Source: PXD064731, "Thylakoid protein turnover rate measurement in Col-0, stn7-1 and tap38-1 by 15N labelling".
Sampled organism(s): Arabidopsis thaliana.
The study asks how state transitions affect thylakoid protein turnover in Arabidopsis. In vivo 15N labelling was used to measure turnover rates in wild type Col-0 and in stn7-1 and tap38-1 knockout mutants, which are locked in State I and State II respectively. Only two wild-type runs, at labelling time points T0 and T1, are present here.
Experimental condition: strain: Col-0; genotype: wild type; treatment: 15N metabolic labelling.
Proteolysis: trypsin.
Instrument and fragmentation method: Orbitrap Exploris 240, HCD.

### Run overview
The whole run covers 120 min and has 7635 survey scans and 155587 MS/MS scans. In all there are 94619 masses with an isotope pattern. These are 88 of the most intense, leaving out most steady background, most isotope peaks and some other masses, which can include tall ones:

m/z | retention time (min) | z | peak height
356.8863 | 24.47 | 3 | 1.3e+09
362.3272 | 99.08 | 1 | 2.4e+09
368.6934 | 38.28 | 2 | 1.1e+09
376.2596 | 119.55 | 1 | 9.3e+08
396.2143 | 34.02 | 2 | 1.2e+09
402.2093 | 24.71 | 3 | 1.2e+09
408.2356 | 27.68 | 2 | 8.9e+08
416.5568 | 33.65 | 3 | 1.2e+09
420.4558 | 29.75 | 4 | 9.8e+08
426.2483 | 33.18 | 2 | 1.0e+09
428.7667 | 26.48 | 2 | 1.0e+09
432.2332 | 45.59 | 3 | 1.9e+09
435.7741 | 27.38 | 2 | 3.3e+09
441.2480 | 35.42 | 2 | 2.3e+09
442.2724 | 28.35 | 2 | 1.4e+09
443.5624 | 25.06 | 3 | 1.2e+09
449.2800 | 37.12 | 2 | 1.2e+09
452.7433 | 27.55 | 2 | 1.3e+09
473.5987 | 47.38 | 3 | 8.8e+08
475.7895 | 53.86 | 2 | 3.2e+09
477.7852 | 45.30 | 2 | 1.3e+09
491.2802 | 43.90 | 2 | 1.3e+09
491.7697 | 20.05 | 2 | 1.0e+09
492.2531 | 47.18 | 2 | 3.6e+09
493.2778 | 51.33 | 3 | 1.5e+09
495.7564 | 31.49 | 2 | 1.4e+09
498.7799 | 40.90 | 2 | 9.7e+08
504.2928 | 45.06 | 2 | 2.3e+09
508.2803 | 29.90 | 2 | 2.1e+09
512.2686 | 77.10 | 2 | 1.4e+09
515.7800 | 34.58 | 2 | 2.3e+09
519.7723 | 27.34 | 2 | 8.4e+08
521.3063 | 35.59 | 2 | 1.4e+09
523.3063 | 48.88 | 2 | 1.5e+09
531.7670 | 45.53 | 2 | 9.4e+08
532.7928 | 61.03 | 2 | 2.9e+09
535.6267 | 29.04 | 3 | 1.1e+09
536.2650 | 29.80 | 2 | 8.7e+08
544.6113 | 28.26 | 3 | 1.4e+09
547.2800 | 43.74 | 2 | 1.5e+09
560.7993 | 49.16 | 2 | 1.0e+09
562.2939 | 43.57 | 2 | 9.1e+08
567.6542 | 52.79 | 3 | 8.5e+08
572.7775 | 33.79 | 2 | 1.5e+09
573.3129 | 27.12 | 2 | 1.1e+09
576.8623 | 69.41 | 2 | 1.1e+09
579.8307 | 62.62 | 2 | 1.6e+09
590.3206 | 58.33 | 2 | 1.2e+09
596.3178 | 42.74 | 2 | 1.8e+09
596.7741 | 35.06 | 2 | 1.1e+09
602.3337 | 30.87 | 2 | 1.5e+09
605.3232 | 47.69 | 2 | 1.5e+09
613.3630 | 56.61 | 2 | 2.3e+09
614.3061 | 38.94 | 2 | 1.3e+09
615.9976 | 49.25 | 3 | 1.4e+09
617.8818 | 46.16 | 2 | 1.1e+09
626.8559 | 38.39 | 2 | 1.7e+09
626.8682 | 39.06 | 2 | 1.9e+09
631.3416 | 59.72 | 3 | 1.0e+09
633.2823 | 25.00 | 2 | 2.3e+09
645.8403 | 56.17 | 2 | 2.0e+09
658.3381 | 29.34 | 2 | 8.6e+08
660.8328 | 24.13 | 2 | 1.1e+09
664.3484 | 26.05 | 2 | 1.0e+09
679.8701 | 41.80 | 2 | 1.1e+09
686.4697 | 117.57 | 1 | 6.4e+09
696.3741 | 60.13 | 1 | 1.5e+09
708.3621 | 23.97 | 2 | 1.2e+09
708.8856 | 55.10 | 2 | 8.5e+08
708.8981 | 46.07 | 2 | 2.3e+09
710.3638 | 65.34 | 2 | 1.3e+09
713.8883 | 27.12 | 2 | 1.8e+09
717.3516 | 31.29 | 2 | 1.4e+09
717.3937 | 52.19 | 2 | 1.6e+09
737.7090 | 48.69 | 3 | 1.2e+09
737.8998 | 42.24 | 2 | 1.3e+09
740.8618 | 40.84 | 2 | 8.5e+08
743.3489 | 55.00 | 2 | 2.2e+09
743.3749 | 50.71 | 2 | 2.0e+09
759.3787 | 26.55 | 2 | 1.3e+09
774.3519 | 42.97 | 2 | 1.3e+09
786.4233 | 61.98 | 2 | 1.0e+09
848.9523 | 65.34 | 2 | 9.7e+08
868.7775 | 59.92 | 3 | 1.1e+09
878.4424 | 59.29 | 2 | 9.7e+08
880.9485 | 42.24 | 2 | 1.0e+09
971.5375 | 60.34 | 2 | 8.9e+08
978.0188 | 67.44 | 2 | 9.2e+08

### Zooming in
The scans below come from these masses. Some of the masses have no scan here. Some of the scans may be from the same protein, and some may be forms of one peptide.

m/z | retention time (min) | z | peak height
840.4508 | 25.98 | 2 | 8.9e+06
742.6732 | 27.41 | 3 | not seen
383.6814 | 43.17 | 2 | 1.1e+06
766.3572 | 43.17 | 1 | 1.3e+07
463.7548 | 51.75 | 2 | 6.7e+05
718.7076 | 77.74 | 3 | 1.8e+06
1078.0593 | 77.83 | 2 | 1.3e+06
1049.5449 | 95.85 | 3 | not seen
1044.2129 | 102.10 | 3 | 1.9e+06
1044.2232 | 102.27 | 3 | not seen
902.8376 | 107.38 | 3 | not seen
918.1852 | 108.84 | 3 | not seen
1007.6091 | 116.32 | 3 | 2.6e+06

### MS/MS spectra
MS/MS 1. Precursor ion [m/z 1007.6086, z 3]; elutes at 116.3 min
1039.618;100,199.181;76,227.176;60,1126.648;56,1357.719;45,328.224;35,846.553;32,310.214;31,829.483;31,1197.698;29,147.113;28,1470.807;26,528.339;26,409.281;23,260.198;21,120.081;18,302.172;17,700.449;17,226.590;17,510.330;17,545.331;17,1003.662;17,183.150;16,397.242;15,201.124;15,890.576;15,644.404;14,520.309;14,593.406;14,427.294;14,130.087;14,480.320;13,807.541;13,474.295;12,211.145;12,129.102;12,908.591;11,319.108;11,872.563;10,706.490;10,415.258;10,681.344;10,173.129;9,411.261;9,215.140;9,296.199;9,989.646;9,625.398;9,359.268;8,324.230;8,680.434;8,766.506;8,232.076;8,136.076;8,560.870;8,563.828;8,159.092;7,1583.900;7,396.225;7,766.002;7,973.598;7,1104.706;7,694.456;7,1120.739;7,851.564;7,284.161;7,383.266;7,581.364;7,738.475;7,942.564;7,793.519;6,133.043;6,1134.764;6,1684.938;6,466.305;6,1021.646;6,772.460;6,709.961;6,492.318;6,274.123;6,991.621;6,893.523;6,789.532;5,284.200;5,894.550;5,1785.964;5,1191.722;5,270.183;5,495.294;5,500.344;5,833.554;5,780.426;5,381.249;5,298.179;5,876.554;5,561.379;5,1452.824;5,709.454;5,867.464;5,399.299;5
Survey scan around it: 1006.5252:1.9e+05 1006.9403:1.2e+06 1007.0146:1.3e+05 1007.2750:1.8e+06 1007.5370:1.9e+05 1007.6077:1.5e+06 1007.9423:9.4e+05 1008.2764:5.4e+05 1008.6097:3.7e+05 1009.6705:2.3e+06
Potential peptides: {"IITVTPLIGVILTTLLC(+57.02)ASPIGQVADVLK picked at isotope +2": "very high, 99%"}
Protein: Sodium/pyruvate cotransporter BASS2, chloroplastic (BASS2, Q1EBV7)
Matched peaks:
y1 147.113
y2 260.198
y3 359.268
y4 474.295
y5 545.331
y6 644.404
y7 772.460
y8 829.483
y9 942.564
y10 1039.618
y10²⁺ 520.309
y11 1126.648
y11²⁺ 563.828
y12 1197.698
y13 1357.719
y14 1470.807
y15 1583.900
y16 1684.938
b2 227.176
b3 328.224
b4 427.294
b5 528.339
b6 625.398
b7 738.475
b8 851.564
b9 908.591
b11 1120.739
y1-H2O 129.102
y1-NH3 130.087
b3-H2O 310.214
b4-H2O 409.281
b5-H2O 510.330
b8-H2O 833.554
b9-H2O 890.576
b10-H2O 989.646
a2 199.181
a4 399.299
a5 500.344
int TV-CO 173.129
int PL-CO 183.150
int TV 201.124
int PL 211.145
int IT 215.140
int C(+57.02)A 232.076
int IGV 270.183
int LC(+57.02) 274.123
int TVT-H2O 284.161
int LIG 284.200
int VTP 298.179
int TVT 302.172
int C(+57.02)AS 319.108
int PLI 324.230
int PLIG 381.249
int LIGV 383.266
int PIGQ 396.225
int VTPL 411.261
int ITVT 415.258
int PLIGV 480.320
int PIGQV 495.294
int PLIGVI 593.406
immonium C(cam) 133.043

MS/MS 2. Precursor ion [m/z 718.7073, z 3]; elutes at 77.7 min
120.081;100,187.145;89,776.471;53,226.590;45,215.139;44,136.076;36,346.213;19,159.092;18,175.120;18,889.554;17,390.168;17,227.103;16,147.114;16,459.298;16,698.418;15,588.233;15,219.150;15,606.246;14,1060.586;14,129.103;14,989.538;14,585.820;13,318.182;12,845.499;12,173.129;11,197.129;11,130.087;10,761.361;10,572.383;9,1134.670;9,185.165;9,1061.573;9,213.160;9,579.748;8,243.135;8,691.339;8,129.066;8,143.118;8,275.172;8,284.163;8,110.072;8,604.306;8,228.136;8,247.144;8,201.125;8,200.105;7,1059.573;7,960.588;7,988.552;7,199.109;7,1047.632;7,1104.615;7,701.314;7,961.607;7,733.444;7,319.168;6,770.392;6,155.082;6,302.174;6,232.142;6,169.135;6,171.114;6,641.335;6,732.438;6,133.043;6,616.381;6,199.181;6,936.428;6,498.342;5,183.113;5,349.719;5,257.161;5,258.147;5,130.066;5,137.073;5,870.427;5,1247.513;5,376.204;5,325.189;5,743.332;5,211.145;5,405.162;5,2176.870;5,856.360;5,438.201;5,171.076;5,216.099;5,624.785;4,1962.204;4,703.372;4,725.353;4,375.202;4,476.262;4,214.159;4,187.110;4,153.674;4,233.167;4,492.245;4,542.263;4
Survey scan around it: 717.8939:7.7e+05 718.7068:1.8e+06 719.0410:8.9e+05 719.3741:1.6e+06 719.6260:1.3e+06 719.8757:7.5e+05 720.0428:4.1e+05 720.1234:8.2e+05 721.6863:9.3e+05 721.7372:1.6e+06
Potential peptides: {"TISIEC(+57.02)GMQSSALGFLLAQK": "very high, 99%"}
Protein: Sodium/pyruvate cotransporter BASS2, chloroplastic (BASS2, Q1EBV7)
Matched peaks:
y1 147.114
y2 275.172
y3 346.213
y4 459.298
y5 572.383
y7 776.471
y8 889.554
y9 960.588
y10 1047.632
y11 1134.670
y16²⁺ 870.427
b2 215.139
b3 302.174
b7 761.361
y1-H2O 129.103
y1-NH3 130.087
y2-H2O 257.161
y2-NH3 258.147
b2-H2O 197.129
b3-H2O 284.163
b7-H2O 743.332
a2 187.145
int LG-CO 143.118
int LG 171.114
int IS-CO 173.129
int IS-H2O 183.113
int AQ 200.105
int IS 201.125
int QS 216.099
int IE 243.135
int LGF 318.182
immonium F 120.081
immonium C(cam) 133.043

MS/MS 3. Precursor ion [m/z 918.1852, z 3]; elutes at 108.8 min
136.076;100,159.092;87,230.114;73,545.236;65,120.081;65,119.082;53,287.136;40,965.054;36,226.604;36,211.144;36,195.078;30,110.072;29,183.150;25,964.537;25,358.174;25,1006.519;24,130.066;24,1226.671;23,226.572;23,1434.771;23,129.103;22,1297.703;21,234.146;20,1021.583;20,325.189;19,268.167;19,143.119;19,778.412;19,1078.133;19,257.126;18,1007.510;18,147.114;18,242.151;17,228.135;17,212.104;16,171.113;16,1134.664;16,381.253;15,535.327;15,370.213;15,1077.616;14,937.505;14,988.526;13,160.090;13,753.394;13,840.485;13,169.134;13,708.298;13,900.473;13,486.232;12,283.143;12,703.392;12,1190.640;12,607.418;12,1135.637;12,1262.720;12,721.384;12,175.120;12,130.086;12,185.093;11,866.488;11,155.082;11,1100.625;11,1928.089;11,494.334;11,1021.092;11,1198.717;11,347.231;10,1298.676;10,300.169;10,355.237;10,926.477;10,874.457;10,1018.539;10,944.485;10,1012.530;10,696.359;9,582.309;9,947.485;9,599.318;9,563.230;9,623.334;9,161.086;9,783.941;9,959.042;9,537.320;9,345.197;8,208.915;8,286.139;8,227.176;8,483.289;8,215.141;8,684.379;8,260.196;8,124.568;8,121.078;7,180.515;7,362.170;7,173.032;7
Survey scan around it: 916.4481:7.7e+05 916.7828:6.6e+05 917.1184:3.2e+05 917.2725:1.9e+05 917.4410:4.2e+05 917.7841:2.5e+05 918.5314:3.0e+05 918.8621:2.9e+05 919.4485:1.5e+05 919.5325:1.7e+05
Potential peptides: {"TQGAQLILPVALLHAAAFAIGYWISK": "high, 90%"}
Protein: Sodium/pyruvate cotransporter BASS2, chloroplastic (BASS2, Q1EBV7)
Matched peaks:
y1 147.114
y2 234.146
y3 347.231
y6 753.394
y7 866.488
y8 937.505
y11 1226.671
y12 1297.703
y13 1434.771
y18 1928.089
y18²⁺ 964.537
y19²⁺ 1021.092
y20²⁺ 1077.616
b2 230.114
b3 287.136
b4 358.174
b5 486.232
b6 599.318
y1-H2O 129.103
y1-NH3 130.086
b2-H2O 212.104
int AIG 242.151
int QGA 257.126
int PVA 268.167
int QLI 355.237
int GAQL 370.213
int LPVA 381.253
int PVALL 494.334
immonium H 110.072
immonium F 120.081
immonium Y 136.076
immonium W 159.092

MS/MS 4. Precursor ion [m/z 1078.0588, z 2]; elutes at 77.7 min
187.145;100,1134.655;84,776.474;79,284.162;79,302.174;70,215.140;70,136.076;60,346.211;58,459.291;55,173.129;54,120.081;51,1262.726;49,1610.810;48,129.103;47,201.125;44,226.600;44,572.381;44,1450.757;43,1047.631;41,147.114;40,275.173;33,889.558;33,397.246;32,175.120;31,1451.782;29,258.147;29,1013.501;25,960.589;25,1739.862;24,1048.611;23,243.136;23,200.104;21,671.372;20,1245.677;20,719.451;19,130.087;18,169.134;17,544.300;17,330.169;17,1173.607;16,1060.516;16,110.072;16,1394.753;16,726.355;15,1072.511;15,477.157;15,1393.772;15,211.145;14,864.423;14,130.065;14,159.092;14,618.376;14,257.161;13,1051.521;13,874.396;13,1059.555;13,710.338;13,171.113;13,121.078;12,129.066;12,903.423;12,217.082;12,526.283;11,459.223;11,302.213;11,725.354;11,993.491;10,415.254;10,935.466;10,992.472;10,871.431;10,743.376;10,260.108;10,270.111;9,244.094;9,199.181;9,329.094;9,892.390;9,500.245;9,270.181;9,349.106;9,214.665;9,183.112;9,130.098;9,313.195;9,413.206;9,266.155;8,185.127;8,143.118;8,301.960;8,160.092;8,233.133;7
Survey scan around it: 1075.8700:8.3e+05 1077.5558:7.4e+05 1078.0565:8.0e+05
Potential peptides: {"TISIEC(+57.02)GMQSSALGFLLAQK picked at isotope +1": "very high, 99%"}
Protein: Sodium/pyruvate cotransporter BASS2, chloroplastic (BASS2, Q1EBV7)
Matched peaks:
y1 147.114
y2 275.173
y3 346.211
y4 459.291
y5 572.381
y6 719.451
y7 776.474
y8 889.558
y9 960.589
y10 1047.631
y11 1134.655
y12 1262.726
y13 1393.772
y14 1450.757
y15 1610.810
y16 1739.862
b2 215.140
b3 302.174
b4 415.254
b5 544.300
b8 892.390
y1-H2O 129.103
y1-NH3 130.087
y2-H2O 257.161
y2-NH3 258.147
y12-NH3 1245.677
b3-H2O 284.162
b4-H2O 397.246
b5-H2O 526.283
b8-H2O 874.396
a2 187.145
int LG-CO 143.118
int LG 171.113
int IS-CO 173.129
int IS-H2O 183.112
int AQ 200.104
int IS 201.125
int IE 243.136
int MQ 260.108
int SIE 330.169
int C(+57.02)GMQ 477.157
immonium F 120.081

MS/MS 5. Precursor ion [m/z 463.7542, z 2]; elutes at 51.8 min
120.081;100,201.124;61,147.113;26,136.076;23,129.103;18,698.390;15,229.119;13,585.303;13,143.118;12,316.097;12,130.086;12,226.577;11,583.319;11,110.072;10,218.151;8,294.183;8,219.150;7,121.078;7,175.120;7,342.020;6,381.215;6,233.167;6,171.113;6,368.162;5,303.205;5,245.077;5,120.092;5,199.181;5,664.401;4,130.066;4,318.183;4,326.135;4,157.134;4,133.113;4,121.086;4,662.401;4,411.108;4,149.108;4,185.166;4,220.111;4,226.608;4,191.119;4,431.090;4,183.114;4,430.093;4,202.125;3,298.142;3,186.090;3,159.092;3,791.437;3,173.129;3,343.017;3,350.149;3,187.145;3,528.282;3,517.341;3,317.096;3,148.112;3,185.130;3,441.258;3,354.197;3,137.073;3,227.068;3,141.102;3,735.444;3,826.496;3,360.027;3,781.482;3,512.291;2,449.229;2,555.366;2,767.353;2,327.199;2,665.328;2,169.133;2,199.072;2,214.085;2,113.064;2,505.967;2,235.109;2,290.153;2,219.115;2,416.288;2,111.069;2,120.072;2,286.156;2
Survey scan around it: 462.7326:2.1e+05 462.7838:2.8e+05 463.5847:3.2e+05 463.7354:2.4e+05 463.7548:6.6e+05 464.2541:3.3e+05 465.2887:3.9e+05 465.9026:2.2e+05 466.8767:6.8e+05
Potential peptides: {"DLLGFYAK": "very high, 99%"}
Protein: Translation initiation factor eIF2B subunit epsilon (At2g34970, O64760)
Matched peaks:
y1 147.113
y2 218.151
y3 381.215
y4 528.282
y5 585.303
y6 698.390
b2 229.119
y1-H2O 129.103
y1-NH3 130.086
a2 201.124
int LG-CO 143.118
int LG 171.113
int YA 235.109
int LGF 318.183
int GFY 368.162
immonium F 120.081
immonium Y 136.076
immonium F isotope 121.086
a2 isotope 202.125

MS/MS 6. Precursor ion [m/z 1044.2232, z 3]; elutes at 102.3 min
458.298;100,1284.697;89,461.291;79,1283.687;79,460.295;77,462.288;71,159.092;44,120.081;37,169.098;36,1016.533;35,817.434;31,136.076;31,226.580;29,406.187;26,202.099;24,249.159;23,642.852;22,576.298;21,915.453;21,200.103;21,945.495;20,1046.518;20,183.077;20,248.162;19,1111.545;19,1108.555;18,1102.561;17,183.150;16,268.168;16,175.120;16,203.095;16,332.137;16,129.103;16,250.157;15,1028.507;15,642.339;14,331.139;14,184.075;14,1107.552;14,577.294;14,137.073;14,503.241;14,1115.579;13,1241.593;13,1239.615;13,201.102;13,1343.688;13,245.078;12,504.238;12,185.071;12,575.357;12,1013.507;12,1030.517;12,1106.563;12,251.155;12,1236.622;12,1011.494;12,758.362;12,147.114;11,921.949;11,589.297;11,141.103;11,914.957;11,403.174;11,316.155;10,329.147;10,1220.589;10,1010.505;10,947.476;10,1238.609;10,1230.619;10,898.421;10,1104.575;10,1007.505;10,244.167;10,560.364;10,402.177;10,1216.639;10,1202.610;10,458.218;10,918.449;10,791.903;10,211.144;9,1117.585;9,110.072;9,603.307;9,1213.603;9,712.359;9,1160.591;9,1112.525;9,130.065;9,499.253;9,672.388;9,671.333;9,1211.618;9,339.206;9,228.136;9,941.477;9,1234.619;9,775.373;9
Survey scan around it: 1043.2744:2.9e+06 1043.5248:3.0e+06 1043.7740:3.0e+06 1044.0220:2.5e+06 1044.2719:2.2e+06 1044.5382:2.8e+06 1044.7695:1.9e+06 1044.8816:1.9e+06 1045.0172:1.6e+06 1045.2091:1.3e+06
Potential peptides: {"LSMTENVASILSLDEMLPAVAQGAIGIAC(+57.02)R": "high, 90%"}
Protein: Porphobilinogen deaminase, chloroplastic (HEMC, Q43316)
Matched peaks:
y1 175.120
y3 406.187
y5 576.298
y8 817.434
y9 945.495
y10 1016.533
y13 1283.687
y13²⁺ 642.339
b7 775.373
b10 1046.518
b10-H2O 1028.507
y13 isotope 1284.697

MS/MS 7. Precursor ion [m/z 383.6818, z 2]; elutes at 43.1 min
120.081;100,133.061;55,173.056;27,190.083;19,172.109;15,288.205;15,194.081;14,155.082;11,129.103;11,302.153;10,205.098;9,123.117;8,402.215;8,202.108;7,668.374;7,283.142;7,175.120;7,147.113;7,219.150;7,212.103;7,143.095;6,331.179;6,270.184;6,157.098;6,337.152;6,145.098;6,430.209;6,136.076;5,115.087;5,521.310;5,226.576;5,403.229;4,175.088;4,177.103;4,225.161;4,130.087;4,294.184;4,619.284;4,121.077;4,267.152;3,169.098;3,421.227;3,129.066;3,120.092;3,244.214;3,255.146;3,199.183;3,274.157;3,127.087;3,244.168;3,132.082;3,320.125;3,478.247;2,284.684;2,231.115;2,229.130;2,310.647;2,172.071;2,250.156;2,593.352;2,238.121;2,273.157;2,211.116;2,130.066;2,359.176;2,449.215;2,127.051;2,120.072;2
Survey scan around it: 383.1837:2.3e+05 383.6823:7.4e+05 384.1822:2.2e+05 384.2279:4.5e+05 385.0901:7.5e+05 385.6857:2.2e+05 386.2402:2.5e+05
Potential peptides: {"AGPGFFGN": "high, 95%"}
Protein: Porphobilinogen deaminase, chloroplastic (HEMC, Q43316)
Matched peaks:
y1 133.061
y2 190.083
y3 337.152
b2 129.066
b4 283.142
b5 430.209
y2-H2O 172.071
y2-NH3 173.056
y3-NH3 320.125
a4 255.146
a5 402.215
int GP-CO 127.087
int GP 155.082
int GF-CO 177.103
int GF 205.098
int GPG 212.103
int PGF 302.153
int GPGF 359.176
immonium F 120.081

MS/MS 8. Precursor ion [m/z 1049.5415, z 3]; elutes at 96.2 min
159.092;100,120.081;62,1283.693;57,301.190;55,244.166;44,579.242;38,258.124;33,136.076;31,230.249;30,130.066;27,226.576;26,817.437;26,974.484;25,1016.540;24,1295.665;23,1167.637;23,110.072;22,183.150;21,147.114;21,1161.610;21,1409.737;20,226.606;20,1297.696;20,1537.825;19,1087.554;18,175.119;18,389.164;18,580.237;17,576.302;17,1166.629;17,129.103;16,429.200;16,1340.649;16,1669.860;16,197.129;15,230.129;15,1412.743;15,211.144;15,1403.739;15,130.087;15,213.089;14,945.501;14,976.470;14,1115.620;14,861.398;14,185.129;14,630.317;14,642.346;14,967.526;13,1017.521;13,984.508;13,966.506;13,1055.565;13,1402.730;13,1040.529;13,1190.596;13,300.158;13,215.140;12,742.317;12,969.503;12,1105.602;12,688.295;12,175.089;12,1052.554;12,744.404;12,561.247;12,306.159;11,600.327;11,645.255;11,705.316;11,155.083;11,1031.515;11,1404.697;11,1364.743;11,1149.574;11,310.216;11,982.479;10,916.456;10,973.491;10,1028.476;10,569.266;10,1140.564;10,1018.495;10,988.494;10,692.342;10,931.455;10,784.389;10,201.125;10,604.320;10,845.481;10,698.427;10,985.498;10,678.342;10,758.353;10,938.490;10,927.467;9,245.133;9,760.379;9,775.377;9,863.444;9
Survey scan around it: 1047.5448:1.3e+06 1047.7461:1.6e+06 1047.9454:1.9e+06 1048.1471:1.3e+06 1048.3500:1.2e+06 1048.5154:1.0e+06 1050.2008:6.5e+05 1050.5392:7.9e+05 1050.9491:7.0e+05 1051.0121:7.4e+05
Compared with scan 6, the neutral mass is about 15.95 Da heavier. Shared peaks include scan 6's b7, y1, y5, y8, y9, y10, y13 and y13²⁺.
Potential peptides: {"LSMTENVASILSLDEM(+15.99)LPAVAQGAIGIAC(+57.02)R": "high, 85%", "something unlisted": "very low, 15%"}
Protein: Porphobilinogen deaminase, chloroplastic (HEMC, Q43316)
Matched peaks:
y1 175.119
y5 576.302
y8 817.437
y9 945.501
y10 1016.540
y11 1115.620
y13 1283.693
y13²⁺ 642.346
b2 201.125
b7 775.377
y3-NH3 389.164
y19-H2O²⁺ 985.498
b7-NH3 758.353

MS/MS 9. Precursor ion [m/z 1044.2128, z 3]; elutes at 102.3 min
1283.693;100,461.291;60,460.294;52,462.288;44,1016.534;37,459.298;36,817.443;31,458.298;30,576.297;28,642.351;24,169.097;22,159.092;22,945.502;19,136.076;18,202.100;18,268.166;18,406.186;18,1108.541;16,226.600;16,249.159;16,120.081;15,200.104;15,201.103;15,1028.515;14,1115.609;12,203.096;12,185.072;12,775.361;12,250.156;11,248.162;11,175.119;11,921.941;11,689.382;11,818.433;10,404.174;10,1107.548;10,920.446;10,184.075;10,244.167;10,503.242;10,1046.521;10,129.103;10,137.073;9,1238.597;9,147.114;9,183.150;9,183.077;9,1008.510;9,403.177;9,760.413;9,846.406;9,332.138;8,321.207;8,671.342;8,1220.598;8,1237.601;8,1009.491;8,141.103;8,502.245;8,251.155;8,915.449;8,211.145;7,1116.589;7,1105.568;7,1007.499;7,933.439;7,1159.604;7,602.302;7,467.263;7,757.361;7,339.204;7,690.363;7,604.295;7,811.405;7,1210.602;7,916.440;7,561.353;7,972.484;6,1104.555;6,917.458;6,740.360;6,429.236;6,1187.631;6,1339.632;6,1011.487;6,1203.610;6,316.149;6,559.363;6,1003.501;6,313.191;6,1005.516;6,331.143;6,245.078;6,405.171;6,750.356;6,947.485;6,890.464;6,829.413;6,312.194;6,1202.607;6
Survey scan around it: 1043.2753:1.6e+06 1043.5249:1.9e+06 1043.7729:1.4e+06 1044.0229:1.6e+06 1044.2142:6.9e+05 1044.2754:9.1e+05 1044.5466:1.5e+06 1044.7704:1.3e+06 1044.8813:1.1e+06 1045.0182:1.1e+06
The same precursor as scan 6 and at about the same time. Recurring here: scan 6's y1, y3, y5, y8, y9, y10, y13 and y13²⁺.
Potential peptides: {"LSMTENVASILSLDEMLPAVAQGAIGIAC(+57.02)R": "very high, 99%"}
Protein: Porphobilinogen deaminase, chloroplastic (HEMC, Q43316)
Matched peaks:
y1 175.119
y3 406.186
y5 576.297
y6 689.382
y7 760.413
y8 817.443
y9 945.502
y10 1016.534
y11 1115.609
y13 1283.693
y13²⁺ 642.351
b7 775.361
b8 846.406
b9 933.439
b10 1046.521
b11 1159.604
y4-NH3 502.245
y14-NH3²⁺ 690.363
b7-H2O 757.361
b10-H2O 1028.515
int PAV 268.166
int SLD 316.149
int PAVA 339.204
int LSLD 429.236
int PAVAQ 467.263

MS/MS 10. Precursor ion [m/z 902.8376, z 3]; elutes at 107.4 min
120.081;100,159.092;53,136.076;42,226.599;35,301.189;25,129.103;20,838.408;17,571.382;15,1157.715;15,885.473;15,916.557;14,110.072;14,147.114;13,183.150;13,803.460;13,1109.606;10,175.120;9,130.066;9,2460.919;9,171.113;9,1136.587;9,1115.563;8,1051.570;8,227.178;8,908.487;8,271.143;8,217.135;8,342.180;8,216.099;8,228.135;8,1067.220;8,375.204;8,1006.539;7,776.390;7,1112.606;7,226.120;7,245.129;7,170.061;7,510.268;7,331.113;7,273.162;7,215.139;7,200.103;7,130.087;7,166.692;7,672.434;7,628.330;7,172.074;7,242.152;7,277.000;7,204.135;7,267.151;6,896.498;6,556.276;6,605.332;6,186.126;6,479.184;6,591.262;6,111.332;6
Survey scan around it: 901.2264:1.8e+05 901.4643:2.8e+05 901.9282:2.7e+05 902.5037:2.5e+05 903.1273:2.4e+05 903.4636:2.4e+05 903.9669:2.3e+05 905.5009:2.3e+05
Potential peptides: {"GNVALSVLMTTC(+57.02)STIGAIIMTPLLTK picked at isotope +1": "high, 90%"}
Protein: Sodium/pyruvate cotransporter BASS2, chloroplastic (BASS2, Q1EBV7)
Matched peaks:
y1 147.114
y5 571.382
y6 672.434
y7 803.460
y8 916.557
y11 1157.715
b2 172.074
b3 271.143
b4 342.180
b9 885.473
y1-H2O 129.103
y1-NH3 130.087
p-H2O³⁺ 896.498

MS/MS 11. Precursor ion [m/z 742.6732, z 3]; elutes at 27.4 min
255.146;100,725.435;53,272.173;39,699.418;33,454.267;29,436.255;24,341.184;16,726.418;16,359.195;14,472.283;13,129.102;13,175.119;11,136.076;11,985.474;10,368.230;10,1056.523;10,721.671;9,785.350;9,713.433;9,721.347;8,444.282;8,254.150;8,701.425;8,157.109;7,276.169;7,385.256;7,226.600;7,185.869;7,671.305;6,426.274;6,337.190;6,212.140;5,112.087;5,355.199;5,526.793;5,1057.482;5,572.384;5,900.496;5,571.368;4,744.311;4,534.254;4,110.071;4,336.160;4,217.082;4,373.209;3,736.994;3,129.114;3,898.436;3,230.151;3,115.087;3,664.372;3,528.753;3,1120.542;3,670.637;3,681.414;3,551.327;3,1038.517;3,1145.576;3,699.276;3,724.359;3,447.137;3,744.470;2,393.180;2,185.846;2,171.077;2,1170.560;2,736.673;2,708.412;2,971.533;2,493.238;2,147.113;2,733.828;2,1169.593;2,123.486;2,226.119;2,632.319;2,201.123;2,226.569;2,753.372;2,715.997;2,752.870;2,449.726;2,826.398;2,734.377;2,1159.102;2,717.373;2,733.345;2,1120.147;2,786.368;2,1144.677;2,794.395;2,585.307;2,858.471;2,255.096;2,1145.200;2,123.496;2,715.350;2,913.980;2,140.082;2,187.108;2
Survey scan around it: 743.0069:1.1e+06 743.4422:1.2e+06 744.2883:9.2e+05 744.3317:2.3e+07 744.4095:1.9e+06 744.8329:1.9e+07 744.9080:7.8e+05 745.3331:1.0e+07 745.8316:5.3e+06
Potential peptides: {"TDDDKM(+15.99)ATYLASLNHEETR": "very high, 99%"}
Protein: Porphobilinogen deaminase, chloroplastic (HEMC, Q43316)
Matched peaks:
y1 175.119
y2 276.169
y4 534.254
y5 671.305
y5²⁺ 336.160
y6 785.350
y6²⁺ 393.180
y7 898.436
y7²⁺ 449.726
y8 985.474
y8²⁺ 493.238
y9 1056.523
y9²⁺ 528.753
y10 1169.593
y10²⁺ 585.307
y13²⁺ 752.870
y14²⁺ 826.398
b2 217.082
b4 447.137
y1-H2O 157.109
y14-CH4SO²⁺ 794.395
p-H2O³⁺ 736.673
p-NH3³⁺ 736.994
immonium H 110.071
immonium R-NH3 112.087
immonium R 129.114
immonium Y 136.076
y13²⁺ isotope 753.372

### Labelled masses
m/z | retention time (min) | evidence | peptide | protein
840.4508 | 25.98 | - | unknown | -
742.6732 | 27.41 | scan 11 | TDDDKM(+15.99)ATYLASLNHEETR | HEMC
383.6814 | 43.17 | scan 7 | AGPGFFGN | HEMC
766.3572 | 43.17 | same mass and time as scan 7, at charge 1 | AGPGFFGN | HEMC
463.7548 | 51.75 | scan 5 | DLLGFYAK | Translation initiation factor eIF2B subunit epsilon (O64760)
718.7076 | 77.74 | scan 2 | TISIEC(+57.02)GMQSSALGFLLAQK | BASS2
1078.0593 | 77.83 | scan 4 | TISIEC(+57.02)GMQSSALGFLLAQK picked at isotope +1 | BASS2
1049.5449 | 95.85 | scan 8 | LSMTENVASILSLDEM(+15.99)LPAVAQGAIGIAC(+57.02)R | HEMC
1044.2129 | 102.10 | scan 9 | LSMTENVASILSLDEMLPAVAQGAIGIAC(+57.02)R | HEMC
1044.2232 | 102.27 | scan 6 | LSMTENVASILSLDEMLPAVAQGAIGIAC(+57.02)R | HEMC
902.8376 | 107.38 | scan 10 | GNVALSVLMTTC(+57.02)STIGAIIMTPLLTK picked at isotope +1 | BASS2
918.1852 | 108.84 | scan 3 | TQGAQLILPVALLHAAAFAIGYWISK | BASS2
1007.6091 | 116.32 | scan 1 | IITVTPLIGVILTTLLC(+57.02)ASPIGQVADVLK picked at isotope +2 | BASS2

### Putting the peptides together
- Scans 1, 2, 3, 4 and 10: 4 peptides of Sodium/pyruvate cotransporter BASS2, chloroplastic (BASS2, Q1EBV7). These scans cover residues 214-239, 282-336 and 346-365 of its 409 residues.
- Scans 6, 7, 8, 9 and 11: 3 peptides of Porphobilinogen deaminase, chloroplastic (HEMC, Q43316). These scans cover residues 251-299 and 375-382 of its 382 residues.